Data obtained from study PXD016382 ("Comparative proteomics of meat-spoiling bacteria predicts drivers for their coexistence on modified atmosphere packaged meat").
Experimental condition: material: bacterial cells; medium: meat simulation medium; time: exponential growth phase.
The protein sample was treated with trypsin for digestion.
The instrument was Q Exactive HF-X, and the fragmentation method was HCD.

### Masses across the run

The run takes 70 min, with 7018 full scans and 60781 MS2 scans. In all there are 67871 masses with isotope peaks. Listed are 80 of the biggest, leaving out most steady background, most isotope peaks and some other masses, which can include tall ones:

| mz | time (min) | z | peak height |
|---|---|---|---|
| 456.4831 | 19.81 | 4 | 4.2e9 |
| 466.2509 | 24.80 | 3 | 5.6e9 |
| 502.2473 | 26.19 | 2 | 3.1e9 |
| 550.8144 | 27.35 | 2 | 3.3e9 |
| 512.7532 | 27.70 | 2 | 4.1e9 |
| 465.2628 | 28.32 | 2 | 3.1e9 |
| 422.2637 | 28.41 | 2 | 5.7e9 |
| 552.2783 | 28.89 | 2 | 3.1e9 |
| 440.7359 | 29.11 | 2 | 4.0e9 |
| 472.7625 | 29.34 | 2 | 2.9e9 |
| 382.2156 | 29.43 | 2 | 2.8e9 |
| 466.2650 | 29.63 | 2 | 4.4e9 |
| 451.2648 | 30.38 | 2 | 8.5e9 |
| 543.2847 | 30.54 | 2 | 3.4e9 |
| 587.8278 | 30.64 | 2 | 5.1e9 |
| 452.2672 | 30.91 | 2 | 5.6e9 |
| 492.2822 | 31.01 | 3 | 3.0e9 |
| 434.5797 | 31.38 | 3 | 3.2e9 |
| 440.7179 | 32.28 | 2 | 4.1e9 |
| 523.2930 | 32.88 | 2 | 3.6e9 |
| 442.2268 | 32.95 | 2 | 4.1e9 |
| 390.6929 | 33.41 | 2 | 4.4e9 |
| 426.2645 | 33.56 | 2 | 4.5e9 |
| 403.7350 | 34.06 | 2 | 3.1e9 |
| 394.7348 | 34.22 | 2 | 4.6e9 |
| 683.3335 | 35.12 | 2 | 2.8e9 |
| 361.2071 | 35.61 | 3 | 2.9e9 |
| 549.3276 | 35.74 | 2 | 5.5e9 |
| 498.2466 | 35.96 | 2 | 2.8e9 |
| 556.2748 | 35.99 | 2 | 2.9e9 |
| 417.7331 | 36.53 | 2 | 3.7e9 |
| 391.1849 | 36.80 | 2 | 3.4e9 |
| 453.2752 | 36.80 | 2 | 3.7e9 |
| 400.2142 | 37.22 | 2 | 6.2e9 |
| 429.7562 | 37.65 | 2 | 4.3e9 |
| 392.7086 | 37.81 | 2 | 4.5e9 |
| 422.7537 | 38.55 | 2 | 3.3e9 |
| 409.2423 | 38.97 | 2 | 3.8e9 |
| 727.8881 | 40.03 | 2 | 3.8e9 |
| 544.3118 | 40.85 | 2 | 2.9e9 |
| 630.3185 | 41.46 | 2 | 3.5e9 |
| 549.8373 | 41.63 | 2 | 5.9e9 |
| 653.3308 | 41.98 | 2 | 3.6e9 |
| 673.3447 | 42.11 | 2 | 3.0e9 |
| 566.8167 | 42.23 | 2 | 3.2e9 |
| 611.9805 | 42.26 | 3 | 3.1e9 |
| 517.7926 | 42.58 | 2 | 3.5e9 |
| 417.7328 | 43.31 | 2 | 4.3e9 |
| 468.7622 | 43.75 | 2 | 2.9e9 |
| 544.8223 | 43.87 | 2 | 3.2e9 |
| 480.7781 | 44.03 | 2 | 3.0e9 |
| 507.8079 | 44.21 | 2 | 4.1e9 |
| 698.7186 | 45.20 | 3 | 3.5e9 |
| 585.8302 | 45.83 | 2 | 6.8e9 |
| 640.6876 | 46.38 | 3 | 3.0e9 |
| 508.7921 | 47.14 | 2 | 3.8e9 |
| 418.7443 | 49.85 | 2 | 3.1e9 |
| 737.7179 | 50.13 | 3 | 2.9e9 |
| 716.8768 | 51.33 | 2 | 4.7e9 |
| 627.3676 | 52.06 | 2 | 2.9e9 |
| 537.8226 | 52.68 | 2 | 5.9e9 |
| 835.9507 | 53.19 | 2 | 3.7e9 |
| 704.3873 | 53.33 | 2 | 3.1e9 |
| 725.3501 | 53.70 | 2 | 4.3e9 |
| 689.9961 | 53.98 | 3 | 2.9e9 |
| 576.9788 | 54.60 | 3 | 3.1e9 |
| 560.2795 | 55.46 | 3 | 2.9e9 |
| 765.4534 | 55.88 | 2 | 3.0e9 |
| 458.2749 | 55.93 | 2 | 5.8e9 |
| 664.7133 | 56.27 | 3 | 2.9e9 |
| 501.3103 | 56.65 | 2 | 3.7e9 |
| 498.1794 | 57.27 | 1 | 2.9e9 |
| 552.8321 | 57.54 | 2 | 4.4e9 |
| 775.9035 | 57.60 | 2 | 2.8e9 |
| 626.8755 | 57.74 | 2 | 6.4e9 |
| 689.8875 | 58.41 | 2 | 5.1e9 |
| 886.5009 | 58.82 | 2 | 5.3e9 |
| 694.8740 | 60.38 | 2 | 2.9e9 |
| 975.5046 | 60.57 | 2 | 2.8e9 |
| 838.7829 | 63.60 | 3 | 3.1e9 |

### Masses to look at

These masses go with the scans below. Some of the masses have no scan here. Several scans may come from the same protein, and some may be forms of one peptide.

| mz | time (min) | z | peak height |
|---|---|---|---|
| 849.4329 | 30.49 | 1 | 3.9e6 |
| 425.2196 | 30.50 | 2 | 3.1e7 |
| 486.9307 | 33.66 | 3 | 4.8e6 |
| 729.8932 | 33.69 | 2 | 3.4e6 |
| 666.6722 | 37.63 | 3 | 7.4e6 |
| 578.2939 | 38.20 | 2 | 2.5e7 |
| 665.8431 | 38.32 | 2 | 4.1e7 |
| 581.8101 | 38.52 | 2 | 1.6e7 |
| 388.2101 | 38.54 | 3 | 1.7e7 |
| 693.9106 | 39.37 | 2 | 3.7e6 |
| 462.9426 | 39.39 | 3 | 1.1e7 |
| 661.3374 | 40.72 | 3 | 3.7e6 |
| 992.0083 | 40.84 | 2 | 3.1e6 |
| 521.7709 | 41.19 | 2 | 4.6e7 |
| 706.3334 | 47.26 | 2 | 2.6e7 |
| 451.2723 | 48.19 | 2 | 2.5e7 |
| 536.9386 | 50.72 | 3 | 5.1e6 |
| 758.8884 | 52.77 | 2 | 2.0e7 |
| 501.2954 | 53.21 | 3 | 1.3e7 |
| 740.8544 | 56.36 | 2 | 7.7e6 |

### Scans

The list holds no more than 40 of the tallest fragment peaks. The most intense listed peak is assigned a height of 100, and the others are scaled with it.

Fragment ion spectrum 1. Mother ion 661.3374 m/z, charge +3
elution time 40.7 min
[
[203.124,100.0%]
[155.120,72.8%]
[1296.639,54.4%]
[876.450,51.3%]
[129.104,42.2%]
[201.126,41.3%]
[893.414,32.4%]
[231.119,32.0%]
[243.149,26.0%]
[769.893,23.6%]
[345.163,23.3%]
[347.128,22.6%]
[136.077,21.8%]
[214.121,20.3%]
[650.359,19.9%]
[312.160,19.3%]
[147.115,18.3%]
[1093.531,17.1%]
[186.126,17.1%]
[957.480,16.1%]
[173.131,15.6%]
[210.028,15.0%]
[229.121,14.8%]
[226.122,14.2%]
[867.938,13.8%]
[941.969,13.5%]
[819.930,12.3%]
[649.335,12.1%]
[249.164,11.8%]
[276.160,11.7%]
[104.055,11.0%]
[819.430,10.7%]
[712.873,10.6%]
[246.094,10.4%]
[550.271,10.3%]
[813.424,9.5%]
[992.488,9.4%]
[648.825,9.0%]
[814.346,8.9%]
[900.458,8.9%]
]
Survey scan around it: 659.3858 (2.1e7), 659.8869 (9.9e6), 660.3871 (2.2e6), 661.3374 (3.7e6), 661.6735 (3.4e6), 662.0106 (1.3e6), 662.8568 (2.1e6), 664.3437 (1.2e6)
What it could be:
#1 VMNVNKPGNAGSYGFAVEK (very high, 99%)
Source protein: ABC transporter substrate-binding protein/permease (KII88_01910, A0AB35FXG3)
Fragment matches: 147.115 (y1), 276.160 (y2), 650.359 (y6), 813.424 (y7), 900.458 (y8), 957.480 (y9), 1296.639 (y13), 648.825 (y13++), 712.873 (y14++), 769.893 (y15++), 819.430 (y16++), 876.450 (y17++), 941.969 (y18++), 231.119 (b2), 345.163 (b3), 129.104 (y1-H2O), 867.938 (y17-NH3++), 203.124 (a2), 186.126 (NV-CO internal), 214.121 (NV internal), 243.149 (NK internal), 246.094 (MN internal), 104.055 (imm. M), 136.077 (imm. Y), 819.930 (y16++ 13C)
Likely co-fragmented peptide: EVTVDEVNAAM(+15.99)K [z=2] - 229.121 (b2), 550.271 (y5), 893.414 (y8), 992.488 (y9), 1093.531 (y10)

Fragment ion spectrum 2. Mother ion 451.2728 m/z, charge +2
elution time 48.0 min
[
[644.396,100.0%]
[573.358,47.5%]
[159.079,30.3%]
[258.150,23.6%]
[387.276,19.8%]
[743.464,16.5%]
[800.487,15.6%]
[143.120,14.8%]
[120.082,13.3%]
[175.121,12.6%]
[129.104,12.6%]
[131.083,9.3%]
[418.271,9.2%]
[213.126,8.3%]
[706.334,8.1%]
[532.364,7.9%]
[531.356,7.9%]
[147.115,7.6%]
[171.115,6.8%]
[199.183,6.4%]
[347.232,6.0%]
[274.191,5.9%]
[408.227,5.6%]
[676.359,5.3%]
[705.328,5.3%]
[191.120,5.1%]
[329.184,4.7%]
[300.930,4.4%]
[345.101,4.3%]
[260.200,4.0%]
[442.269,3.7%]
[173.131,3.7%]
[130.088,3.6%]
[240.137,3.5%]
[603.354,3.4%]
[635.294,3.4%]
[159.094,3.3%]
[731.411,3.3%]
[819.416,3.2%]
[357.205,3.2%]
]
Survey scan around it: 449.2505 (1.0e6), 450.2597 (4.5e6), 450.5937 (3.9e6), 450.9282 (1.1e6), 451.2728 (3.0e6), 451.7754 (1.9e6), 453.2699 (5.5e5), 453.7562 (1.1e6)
What it could be:
#1 TGVAWIVR (very high, 99%)
Source protein: ABC transporter substrate-binding protein/permease (KII88_01910, A0AB35FXG3)
Fragment matches: 175.121 (y1), 274.191 (y2), 387.276 (y3), 573.358 (y4), 644.396 (y5), 743.464 (y6), 800.487 (y7), 159.079 (b2), 258.150 (b3), 329.184 (b4), 240.137 (b3-H2O), 131.083 (a2), 442.269 (parent-H2O++), 143.120 (VA-CO internal), 171.115 (VA internal), 159.094 (imm. W)

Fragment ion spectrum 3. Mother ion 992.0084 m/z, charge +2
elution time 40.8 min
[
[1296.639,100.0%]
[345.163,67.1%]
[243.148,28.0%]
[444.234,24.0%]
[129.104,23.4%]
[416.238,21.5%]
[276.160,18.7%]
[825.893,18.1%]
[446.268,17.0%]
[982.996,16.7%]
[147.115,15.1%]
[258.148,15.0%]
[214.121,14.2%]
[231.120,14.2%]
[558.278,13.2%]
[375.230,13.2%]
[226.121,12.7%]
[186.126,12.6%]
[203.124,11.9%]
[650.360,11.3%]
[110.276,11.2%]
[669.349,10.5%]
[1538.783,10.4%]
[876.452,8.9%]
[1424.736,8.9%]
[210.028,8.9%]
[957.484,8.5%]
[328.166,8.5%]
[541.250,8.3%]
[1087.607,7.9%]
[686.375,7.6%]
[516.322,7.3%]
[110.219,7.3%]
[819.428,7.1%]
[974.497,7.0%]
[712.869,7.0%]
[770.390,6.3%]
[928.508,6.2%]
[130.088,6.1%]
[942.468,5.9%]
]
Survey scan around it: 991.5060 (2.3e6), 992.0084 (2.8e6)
What it could be:
#1 VMNVNKPGNAGSYGFAVEK as its M+1 isotope (very high, 99%)
Source protein: ABC transporter substrate-binding protein/permease (KII88_01910, A0AB35FXG3)
Fragment matches: 147.115 (y1), 276.160 (y2), 375.230 (y3), 446.268 (y4), 650.360 (y6), 957.484 (y9), 1296.639 (y13), 1424.736 (y14), 712.869 (y14++), 1538.783 (y15), 819.428 (y16++), 876.452 (y17++), 231.120 (b2), 345.163 (b3), 444.234 (b4), 558.278 (b5), 686.375 (b6), 129.104 (y1-H2O), 130.088 (y1-NH3), 258.148 (y2-H2O), 541.250 (b5-NH3), 669.349 (b6-NH3), 203.124 (a2), 416.238 (a4), 982.996 (parent-NH3++), 186.126 (NV-CO internal), 214.121 (NV internal), 243.148 (NK internal), 328.166 (NVN internal)

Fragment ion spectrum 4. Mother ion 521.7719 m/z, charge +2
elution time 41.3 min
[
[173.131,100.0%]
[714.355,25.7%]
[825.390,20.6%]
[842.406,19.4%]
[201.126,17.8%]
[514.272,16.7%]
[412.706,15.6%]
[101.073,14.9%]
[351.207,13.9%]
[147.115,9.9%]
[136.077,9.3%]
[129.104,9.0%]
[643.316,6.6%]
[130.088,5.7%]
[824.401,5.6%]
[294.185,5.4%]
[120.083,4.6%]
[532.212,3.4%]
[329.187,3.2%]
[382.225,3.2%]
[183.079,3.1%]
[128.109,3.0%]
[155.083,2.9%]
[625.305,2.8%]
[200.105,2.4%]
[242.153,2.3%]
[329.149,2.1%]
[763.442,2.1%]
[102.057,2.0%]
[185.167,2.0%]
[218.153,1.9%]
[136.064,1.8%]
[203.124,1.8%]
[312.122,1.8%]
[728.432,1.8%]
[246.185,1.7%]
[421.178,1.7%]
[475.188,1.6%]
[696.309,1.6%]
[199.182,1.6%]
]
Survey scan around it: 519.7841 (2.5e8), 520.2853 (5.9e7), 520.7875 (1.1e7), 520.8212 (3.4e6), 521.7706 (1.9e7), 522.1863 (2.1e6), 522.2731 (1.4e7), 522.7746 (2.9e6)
What it could be:
#1 SLQAEYGFK (very high, 99%)
Source protein: ABC transporter substrate-binding protein/permease (KII88_01910, A0AB35FXG3)
Fragment matches: 147.115 (y1), 294.185 (y2), 351.207 (y3), 514.272 (y4), 643.316 (y5), 714.355 (y6), 201.126 (b2), 329.187 (b3), 129.104 (y1-H2O), 130.088 (y1-NH3), 625.305 (y5-H2O), 824.401 (y7-H2O), 825.390 (y7-NH3), 412.706 (y7-H2O++), 173.131 (a2), 200.105 (QA internal), 242.153 (LQ internal), 329.149 (QAE internal), 421.178 (AEYG internal), 101.073 (imm. Q), 102.057 (imm. E), 120.083 (imm. F), 136.077 (imm. Y)

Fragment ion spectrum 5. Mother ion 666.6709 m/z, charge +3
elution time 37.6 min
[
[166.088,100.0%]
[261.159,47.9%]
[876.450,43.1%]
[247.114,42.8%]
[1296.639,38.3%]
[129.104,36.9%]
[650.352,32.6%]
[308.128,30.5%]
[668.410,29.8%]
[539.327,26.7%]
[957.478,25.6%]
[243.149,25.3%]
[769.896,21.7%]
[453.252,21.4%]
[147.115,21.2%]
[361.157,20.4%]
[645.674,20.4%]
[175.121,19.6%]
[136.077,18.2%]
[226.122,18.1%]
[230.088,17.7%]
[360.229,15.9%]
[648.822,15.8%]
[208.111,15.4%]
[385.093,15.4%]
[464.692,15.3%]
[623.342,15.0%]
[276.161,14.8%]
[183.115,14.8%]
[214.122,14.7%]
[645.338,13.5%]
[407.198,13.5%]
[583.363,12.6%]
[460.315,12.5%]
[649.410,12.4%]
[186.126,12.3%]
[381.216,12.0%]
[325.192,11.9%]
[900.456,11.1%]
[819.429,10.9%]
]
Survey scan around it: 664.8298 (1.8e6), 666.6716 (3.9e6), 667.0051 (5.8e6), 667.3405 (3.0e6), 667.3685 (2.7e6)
Compared with scan 1, the neutral mass is about 16.00 Da heavier. Shared peaks include that scan's y6, y8, y9, y13, y13++, y15++, y16++ and y17++. Moved by the same mass: scan 1's b2 to 247.114, b3 to 361.157.
What it could be:
#1 VM(+15.99)NVNKPGNAGSYGFAVEK (very high, 99%)
Source protein: ABC transporter substrate-binding protein/permease (KII88_01910, A0AB35FXG3)
Fragment matches: 147.115 (y1), 276.161 (y2), 650.352 (y6), 900.456 (y8), 957.478 (y9), 1296.639 (y13), 648.822 (y13++), 769.896 (y15++), 819.429 (y16++), 876.450 (y17++), 247.114 (b2), 361.157 (b3), 129.104 (y1-H2O), 183.115 (b2-CH4SO), 645.338 (parent-CH4SO+++), 308.128 (GSY internal), 136.077 (imm. Y), 645.674 (parent-CH4SO+++ 13C)

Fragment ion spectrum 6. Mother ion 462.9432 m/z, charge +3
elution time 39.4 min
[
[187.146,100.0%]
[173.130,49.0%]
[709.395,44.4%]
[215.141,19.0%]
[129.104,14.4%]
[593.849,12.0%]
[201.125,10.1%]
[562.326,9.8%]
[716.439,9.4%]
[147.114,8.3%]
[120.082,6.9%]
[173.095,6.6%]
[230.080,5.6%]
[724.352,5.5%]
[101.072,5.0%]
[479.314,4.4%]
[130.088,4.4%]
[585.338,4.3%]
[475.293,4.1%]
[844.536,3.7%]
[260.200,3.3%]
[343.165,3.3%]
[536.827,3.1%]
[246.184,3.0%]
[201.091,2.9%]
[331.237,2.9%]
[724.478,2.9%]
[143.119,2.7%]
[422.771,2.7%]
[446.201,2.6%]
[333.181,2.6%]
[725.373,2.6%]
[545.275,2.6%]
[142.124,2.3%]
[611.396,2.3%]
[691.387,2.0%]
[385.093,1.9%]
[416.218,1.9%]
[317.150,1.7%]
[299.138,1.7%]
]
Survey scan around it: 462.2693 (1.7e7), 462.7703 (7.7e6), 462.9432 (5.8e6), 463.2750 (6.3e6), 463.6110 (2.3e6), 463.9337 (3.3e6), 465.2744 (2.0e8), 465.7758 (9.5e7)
What it could be:
#1 SLNDLKGQTVALK (very high, 99%)
Source protein: ABC transporter substrate-binding protein/permease (KII88_01910, A0AB35FXG3)
Fragment matches: 147.114 (y1), 260.200 (y2), 331.237 (y3), 716.439 (y7), 844.536 (y8), 422.771 (y8++), 479.314 (y9++), 536.827 (y10++), 593.849 (y11++), 201.125 (b2), 129.104 (y1-H2O), 130.088 (y1-NH3), 585.338 (y11-NH3++), 173.130 (a2), 343.165 (LND internal), 101.072 (imm. Q)

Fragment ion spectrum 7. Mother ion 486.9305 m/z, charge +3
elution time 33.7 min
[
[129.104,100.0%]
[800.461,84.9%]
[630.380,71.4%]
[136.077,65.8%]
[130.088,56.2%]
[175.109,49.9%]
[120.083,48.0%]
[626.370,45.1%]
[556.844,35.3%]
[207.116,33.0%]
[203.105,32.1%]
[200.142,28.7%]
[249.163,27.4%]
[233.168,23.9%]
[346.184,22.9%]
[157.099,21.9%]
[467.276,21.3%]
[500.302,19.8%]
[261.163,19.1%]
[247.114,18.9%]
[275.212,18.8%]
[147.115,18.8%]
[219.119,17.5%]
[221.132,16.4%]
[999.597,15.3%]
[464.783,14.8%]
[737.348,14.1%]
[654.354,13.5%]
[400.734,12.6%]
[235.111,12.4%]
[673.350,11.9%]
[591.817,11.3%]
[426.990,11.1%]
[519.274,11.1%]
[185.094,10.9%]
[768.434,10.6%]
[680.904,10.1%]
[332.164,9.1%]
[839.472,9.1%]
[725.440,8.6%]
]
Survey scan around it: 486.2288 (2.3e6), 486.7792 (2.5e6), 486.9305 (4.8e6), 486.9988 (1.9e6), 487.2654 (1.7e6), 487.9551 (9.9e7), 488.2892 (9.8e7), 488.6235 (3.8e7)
What it could be:
#1 YLGASQATFSGTKK (high, 90%)
Source protein: ABC transporter substrate-binding protein/permease (KII88_01910, A0AB35FXG3)
Fragment matches: 147.115 (y1), 275.212 (y2), 768.434 (y7), 839.472 (y8), 591.817 (y12++), 129.104 (y1-H2O), 130.088 (y1-NH3), 519.274 (y10-NH3++), 249.163 (a2), 120.083 (imm. F), 136.077 (imm. Y)

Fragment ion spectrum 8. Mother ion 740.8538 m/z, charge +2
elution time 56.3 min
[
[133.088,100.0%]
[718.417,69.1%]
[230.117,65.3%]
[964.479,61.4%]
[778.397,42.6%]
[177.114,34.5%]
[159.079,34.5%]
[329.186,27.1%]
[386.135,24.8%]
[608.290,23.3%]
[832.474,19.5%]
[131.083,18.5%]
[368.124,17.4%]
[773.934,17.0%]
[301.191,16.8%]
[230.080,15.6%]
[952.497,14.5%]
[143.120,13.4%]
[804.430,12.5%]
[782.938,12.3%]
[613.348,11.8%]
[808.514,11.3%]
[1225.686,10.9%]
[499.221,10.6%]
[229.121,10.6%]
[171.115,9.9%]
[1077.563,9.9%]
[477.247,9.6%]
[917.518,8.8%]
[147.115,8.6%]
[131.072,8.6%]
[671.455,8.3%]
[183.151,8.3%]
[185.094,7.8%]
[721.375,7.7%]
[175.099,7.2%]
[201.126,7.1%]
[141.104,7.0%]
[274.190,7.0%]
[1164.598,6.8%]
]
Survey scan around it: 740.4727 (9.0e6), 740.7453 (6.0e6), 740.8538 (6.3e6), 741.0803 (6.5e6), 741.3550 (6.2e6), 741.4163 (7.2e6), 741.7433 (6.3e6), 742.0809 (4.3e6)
What it could be:
#1 DNSSIWGIMTSNR (very high, 99%)
Source protein: ABC transporter substrate-binding protein/permease (KII88_01910, A0AB35FXG3)
Fragment matches: 477.247 (y4), 608.290 (y5), 721.375 (y6), 778.397 (y7), 964.479 (y8), 1077.563 (y9), 1164.598 (y10), 230.080 (b2), 386.135 (b4-H2O), 499.221 (b5-H2O)

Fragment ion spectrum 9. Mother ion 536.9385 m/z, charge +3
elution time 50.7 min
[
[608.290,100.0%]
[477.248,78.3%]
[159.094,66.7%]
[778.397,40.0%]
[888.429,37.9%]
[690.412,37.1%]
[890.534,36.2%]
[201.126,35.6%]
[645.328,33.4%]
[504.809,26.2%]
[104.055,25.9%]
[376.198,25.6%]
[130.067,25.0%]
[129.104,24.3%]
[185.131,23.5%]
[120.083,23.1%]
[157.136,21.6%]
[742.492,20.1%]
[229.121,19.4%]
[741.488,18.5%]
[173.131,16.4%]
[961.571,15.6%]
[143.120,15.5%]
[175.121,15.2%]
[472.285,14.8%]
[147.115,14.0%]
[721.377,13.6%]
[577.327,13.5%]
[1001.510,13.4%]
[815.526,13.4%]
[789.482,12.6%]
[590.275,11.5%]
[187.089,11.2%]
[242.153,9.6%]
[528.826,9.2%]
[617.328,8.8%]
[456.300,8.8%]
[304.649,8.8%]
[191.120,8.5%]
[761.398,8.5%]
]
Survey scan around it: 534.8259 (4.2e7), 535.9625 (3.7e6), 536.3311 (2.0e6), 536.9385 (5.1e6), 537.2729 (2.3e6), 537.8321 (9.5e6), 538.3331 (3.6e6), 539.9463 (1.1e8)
Against scan 8, the neutral mass is about 128.10 Da heavier. Shared peaks include scan 8's y4, y5, y6 and y7.
What it could be:
#1 KDNSSIWGIMTSNR (very high, 99%)
Source protein: ABC transporter substrate-binding protein/permease (KII88_01910, A0AB35FXG3)
Fragment matches: 175.121 (y1), 376.198 (y3), 477.248 (y4), 608.290 (y5), 304.649 (y5++), 721.377 (y6), 778.397 (y7), 645.328 (b6), 888.429 (b8), 1001.510 (b9), 590.275 (y5-H2O), 173.131 (SI-CO internal), 201.126 (SI internal), 104.055 (imm. M), 159.094 (imm. W)
Likely co-fragmented peptide: IATVISELTK [z=2] - 147.115 (y1), 185.131 (b2), 577.327 (y5), 690.412 (y6), 789.482 (y7), 890.534 (y8), 961.571 (y9)

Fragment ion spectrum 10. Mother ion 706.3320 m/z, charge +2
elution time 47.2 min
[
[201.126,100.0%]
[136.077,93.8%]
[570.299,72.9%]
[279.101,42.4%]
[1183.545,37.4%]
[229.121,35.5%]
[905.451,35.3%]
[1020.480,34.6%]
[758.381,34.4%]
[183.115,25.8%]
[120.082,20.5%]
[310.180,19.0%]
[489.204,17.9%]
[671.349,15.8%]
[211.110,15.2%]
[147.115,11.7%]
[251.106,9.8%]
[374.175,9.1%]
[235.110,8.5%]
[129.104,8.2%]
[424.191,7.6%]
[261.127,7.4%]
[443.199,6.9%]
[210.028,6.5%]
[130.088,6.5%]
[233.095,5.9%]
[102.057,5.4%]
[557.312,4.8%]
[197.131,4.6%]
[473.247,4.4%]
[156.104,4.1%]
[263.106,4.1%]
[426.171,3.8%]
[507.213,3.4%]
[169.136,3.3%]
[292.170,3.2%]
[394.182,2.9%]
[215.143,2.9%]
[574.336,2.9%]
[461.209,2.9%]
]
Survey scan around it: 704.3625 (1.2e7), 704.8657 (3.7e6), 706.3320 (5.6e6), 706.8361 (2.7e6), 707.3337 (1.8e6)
What it could be:
#1 EVYDFSTPYYK (very high, 99%)
Source protein: ABC transporter substrate-binding protein/permease (KII88_01910, A0AB35FXG3)
Fragment matches: 147.115 (y1), 310.180 (y2), 473.247 (y3), 570.299 (y4), 671.349 (y5), 758.381 (y6), 905.451 (y7), 1020.480 (y8), 1183.545 (y9), 229.121 (b2), 507.213 (b4), 129.104 (y1-H2O), 130.088 (y1-NH3), 292.170 (y2-H2O), 211.110 (b2-H2O), 374.175 (b3-H2O), 489.204 (b4-H2O), 102.057 (a1), 201.126 (a2), 235.110 (FS internal), 251.106 (YD-CO internal), 261.127 (PY internal), 263.106 (DF internal), 279.101 (YD internal), 424.191 (PYY internal), 426.171 (YDF internal), 120.082 (imm. F), 136.077 (imm. Y)

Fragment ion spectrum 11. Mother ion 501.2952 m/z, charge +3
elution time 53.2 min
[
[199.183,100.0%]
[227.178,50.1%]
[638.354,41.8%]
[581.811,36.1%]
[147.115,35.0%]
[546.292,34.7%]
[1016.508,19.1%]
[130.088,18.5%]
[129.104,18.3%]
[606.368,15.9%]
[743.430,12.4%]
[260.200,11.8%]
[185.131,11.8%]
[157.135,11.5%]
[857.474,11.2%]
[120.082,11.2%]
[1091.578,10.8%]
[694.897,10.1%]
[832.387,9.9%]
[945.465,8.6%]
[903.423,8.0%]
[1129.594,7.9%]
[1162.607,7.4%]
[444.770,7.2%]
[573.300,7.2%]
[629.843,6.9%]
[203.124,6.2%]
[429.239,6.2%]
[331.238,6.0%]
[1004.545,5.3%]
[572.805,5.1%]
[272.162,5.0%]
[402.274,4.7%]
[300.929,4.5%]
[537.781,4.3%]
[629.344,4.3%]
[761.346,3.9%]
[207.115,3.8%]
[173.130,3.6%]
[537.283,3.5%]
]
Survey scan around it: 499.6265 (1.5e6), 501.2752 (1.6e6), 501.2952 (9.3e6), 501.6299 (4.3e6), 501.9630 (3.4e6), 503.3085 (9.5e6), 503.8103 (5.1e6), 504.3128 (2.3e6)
What it could be:
#1 ILLASFNHGFAAIK (very high, 99%)
Source protein: ABC transporter substrate-binding protein/permease (KII88_01910, A0AB35FXG3)
Fragment matches: 147.115 (y1), 260.200 (y2), 331.238 (y3), 402.274 (y4), 606.368 (y6), 743.430 (y7), 857.474 (y8), 429.239 (y8++), 1004.545 (y9), 1091.578 (y10), 546.292 (y10++), 1162.607 (y11), 581.811 (y11++), 638.354 (y12++), 694.897 (y13++), 227.178 (b2), 129.104 (y1-H2O), 130.088 (y1-NH3), 537.283 (y10-H2O++), 537.781 (y10-NH3++), 572.805 (y11-H2O++), 573.300 (y11-NH3++), 629.344 (y12-H2O++), 629.843 (y12-NH3++), 199.183 (a2), 157.135 (LA-CO internal), 185.131 (LA internal), 272.162 (LAS internal), 120.082 (imm. F)

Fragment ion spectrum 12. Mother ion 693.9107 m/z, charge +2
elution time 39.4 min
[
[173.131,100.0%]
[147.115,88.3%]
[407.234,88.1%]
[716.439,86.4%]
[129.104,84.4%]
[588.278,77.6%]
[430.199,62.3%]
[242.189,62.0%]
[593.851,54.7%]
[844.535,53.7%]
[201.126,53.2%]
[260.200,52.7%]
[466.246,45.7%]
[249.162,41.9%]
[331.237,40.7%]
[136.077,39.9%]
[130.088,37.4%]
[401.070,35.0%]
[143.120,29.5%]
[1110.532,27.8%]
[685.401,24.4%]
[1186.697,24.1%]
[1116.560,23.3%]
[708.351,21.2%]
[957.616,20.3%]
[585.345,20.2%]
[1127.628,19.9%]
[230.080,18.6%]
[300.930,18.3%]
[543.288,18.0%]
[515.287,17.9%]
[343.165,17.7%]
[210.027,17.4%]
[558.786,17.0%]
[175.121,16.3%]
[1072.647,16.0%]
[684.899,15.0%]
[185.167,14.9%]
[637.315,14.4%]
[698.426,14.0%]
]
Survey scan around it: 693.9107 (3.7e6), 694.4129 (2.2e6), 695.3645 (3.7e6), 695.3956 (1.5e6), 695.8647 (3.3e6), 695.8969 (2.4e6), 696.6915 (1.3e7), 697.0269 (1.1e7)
Same neutral mass as scan 6, in a different charge state and at about the same time. Shared peaks include scan 6's b2, y1, y2, y3, y7, y8 and y11++.
What it could be:
#1 SLNDLKGQTVALK (very high, 99%)
Source protein: ABC transporter substrate-binding protein/permease (KII88_01910, A0AB35FXG3)
Fragment matches: 147.115 (y1), 260.200 (y2), 331.237 (y3), 716.439 (y7), 844.535 (y8), 957.616 (y9), 1072.647 (y10), 1186.697 (y11), 593.851 (y11++), 201.126 (b2), 430.199 (b4), 543.288 (b5), 1127.628 (b11), 129.104 (y1-H2O), 130.088 (y1-NH3), 242.189 (y2-H2O), 698.426 (y7-H2O), 173.131 (a2), 515.287 (a5), 684.899 (parent-H2O++), 685.401 (parent-NH3++), 230.080 (ND internal), 343.165 (LND internal)

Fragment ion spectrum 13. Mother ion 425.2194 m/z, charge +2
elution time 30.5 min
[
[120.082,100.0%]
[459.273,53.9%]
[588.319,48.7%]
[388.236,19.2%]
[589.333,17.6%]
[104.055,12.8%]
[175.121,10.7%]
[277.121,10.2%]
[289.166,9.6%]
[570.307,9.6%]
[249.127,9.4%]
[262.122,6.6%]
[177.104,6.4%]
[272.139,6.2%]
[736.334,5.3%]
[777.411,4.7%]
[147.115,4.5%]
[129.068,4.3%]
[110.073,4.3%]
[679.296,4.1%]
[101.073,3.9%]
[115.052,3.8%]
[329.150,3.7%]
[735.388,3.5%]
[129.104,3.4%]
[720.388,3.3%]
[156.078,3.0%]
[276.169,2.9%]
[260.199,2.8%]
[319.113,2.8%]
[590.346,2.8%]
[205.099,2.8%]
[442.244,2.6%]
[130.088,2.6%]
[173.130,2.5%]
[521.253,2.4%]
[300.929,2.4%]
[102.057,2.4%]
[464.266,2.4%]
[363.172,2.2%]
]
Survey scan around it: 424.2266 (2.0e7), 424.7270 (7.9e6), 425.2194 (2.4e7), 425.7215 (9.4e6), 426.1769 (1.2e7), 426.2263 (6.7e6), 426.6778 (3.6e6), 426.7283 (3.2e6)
What it could be:
#1 GGFEAVNR (very high, 99%)
Source protein: ABC transporter substrate-binding protein/permease (KII88_01910, A0AB35FXG3)
Fragment matches: 175.121 (y1), 289.166 (y2), 388.236 (y3), 459.273 (y4), 588.319 (y5), 735.388 (y6), 115.052 (b2), 262.122 (b3), 272.139 (y2-NH3), 442.244 (y4-NH3), 570.307 (y5-H2O), 177.104 (GF-CO internal), 205.099 (GF internal), 249.127 (FE-CO internal), 277.121 (FE internal), 102.057 (imm. E), 120.082 (imm. F)

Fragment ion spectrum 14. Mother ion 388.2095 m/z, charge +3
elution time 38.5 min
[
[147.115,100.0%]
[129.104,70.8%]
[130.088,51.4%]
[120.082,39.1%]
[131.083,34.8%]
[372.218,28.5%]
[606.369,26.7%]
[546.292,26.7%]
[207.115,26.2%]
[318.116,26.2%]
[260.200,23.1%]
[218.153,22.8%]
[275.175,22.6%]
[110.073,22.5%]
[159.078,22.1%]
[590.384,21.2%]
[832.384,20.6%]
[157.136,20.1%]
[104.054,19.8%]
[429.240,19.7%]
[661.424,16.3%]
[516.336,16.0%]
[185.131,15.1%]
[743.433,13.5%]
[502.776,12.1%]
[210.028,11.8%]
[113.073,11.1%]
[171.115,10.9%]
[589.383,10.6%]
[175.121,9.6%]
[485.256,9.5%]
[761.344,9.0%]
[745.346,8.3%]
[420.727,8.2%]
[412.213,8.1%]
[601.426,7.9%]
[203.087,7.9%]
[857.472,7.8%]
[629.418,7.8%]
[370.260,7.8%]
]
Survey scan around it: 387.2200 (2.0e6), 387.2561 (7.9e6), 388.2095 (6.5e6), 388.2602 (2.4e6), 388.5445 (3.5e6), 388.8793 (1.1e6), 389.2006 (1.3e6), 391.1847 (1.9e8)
Compared with scan 11, the neutral mass is about 339.26 Da lighter. Shared peaks include that scan's y1, y2, y6, y7, y8, y8++ and y10++.
What it could be:
#1 ASFNHGFAAIK (very high, 99%)
Source protein: ABC transporter substrate-binding protein/permease (KII88_01910, A0AB35FXG3)
Fragment matches: 147.115 (y1), 260.200 (y2), 275.175 (y5++), 606.369 (y6), 743.433 (y7), 372.218 (y7++), 857.472 (y8), 429.240 (y8++), 502.776 (y9++), 546.292 (y10++), 159.078 (b2), 761.344 (b7), 832.384 (b8), 129.104 (y1-H2O), 130.088 (y1-NH3), 420.727 (y8-NH3++), 131.083 (a2), 157.136 (AI-CO internal), 185.131 (AI internal), 110.073 (imm. H), 120.082 (imm. F)

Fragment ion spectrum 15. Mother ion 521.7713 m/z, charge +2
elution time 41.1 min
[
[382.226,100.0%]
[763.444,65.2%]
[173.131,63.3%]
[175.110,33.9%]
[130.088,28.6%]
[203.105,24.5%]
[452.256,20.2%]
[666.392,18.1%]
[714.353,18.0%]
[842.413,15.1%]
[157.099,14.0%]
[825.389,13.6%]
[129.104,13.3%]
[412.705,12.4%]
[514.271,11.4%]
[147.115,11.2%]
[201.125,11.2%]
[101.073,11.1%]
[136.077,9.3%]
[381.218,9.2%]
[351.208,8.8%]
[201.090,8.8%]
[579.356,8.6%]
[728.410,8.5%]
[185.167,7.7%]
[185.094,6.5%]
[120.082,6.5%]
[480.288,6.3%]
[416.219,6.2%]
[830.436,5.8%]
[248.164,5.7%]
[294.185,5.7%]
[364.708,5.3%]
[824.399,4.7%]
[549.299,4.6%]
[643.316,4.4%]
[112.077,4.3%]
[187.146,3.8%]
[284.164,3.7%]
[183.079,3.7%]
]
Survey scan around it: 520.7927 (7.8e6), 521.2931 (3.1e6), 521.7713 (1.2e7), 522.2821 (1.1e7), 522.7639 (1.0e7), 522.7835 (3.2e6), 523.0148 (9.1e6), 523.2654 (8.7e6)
Same precursor as scan 4 and at about the same time. The peaks in common include scan 4's b2, y1, y2, y3, y4, y5 and y6.
What it could be:
#1 SLQAEYGFK (very high, 99%)
Source protein: ABC transporter substrate-binding protein/permease (KII88_01910, A0AB35FXG3)
Fragment matches: 147.115 (y1), 294.185 (y2), 351.208 (y3), 514.271 (y4), 643.316 (y5), 714.353 (y6), 842.413 (y7), 201.125 (b2), 129.104 (y1-H2O), 130.088 (y1-NH3), 824.399 (y7-H2O), 825.389 (y7-NH3), 412.705 (y7-H2O++), 173.131 (a2), 101.073 (imm. Q), 120.082 (imm. F), 136.077 (imm. Y)

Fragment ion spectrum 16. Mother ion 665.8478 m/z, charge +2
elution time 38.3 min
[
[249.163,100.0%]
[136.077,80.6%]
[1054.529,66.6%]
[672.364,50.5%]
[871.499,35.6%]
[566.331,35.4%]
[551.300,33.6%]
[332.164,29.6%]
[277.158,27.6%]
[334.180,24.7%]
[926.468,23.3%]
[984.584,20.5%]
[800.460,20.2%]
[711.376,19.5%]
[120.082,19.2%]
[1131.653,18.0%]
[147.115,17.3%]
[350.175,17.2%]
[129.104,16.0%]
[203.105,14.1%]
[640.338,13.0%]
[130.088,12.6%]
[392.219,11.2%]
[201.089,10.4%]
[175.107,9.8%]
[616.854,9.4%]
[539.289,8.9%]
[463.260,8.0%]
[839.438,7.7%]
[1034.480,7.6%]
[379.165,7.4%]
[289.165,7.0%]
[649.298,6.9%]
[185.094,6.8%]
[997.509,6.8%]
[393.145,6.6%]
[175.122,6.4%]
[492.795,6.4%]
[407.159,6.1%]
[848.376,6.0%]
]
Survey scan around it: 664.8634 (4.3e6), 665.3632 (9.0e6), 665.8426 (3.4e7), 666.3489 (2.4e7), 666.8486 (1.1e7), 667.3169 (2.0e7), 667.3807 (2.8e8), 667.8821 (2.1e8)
Relative to scan 7, the neutral mass is about 128.09 Da lighter. The peaks in common include scan 7's y1. Moved by the same mass: that scan's y7 to 640.338 (y6 here), y8 to 711.376 (y7 here).
What it could be:
#1 YLGASQATFSGTK (high, 90%)
Source protein: ABC transporter substrate-binding protein/permease (KII88_01910, A0AB35FXG3)
Fragment matches: 147.115 (y1), 392.219 (y4), 539.289 (y5), 640.338 (y6), 711.376 (y7), 839.438 (y8), 926.468 (y9), 997.509 (y10), 1054.529 (y11), 277.158 (b2), 334.180 (b3), 129.104 (y1-H2O), 130.088 (y1-NH3), 249.163 (a2), 120.082 (imm. F), 136.077 (imm. Y)

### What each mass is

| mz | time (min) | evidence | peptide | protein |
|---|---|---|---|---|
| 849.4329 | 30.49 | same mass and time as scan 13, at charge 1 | GGFEAVNR | ABC transporter substrate-binding protein/permease (A0AB35FXG3) |
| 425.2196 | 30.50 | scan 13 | GGFEAVNR | ABC transporter substrate-binding protein/permease (A0AB35FXG3) |
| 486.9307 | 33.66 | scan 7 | YLGASQATFSGTKK | ABC transporter substrate-binding protein/permease (A0AB35FXG3) |
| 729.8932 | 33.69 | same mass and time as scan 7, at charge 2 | YLGASQATFSGTKK | ABC transporter substrate-binding protein/permease (A0AB35FXG3) |
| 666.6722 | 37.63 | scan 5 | VM(+15.99)NVNKPGNAGSYGFAVEK | ABC transporter substrate-binding protein/permease (A0AB35FXG3) |
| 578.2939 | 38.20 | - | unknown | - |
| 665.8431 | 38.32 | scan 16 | YLGASQATFSGTK | ABC transporter substrate-binding protein/permease (A0AB35FXG3) |
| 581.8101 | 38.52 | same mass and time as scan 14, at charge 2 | ASFNHGFAAIK | ABC transporter substrate-binding protein/permease (A0AB35FXG3) |
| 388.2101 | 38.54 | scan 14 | ASFNHGFAAIK | ABC transporter substrate-binding protein/permease (A0AB35FXG3) |
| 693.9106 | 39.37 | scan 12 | SLNDLKGQTVALK | ABC transporter substrate-binding protein/permease (A0AB35FXG3) |
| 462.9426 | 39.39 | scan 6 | SLNDLKGQTVALK | ABC transporter substrate-binding protein/permease (A0AB35FXG3) |
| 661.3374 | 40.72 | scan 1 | VMNVNKPGNAGSYGFAVEK | ABC transporter substrate-binding protein/permease (A0AB35FXG3) |
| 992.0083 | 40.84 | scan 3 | VMNVNKPGNAGSYGFAVEK as its M+1 isotope | ABC transporter substrate-binding protein/permease (A0AB35FXG3) |
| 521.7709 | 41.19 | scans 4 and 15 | SLQAEYGFK | ABC transporter substrate-binding protein/permease (A0AB35FXG3) |
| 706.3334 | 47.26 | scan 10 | EVYDFSTPYYK | ABC transporter substrate-binding protein/permease (A0AB35FXG3) |
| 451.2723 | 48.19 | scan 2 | TGVAWIVR | ABC transporter substrate-binding protein/permease (A0AB35FXG3) |
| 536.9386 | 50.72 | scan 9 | KDNSSIWGIMTSNR | ABC transporter substrate-binding protein/permease (A0AB35FXG3) |
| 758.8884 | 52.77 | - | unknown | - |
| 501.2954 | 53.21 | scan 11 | ILLASFNHGFAAIK | ABC transporter substrate-binding protein/permease (A0AB35FXG3) |
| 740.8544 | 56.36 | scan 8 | DNSSIWGIMTSNR | ABC transporter substrate-binding protein/permease (A0AB35FXG3) |

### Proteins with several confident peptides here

- Scans 1, 2, 3, 4, 5, 6, 7, 8, 9, 10, 11, 12, 13, 14, 15 and 16: 12 peptides of ABC transporter substrate-binding protein/permease (KII88_01910, A0AB35FXG3). These scans cover residues 102-120, 127-139, 150-158, 199-217, 222-235, 247-273 and 371-378 of its 477 residues.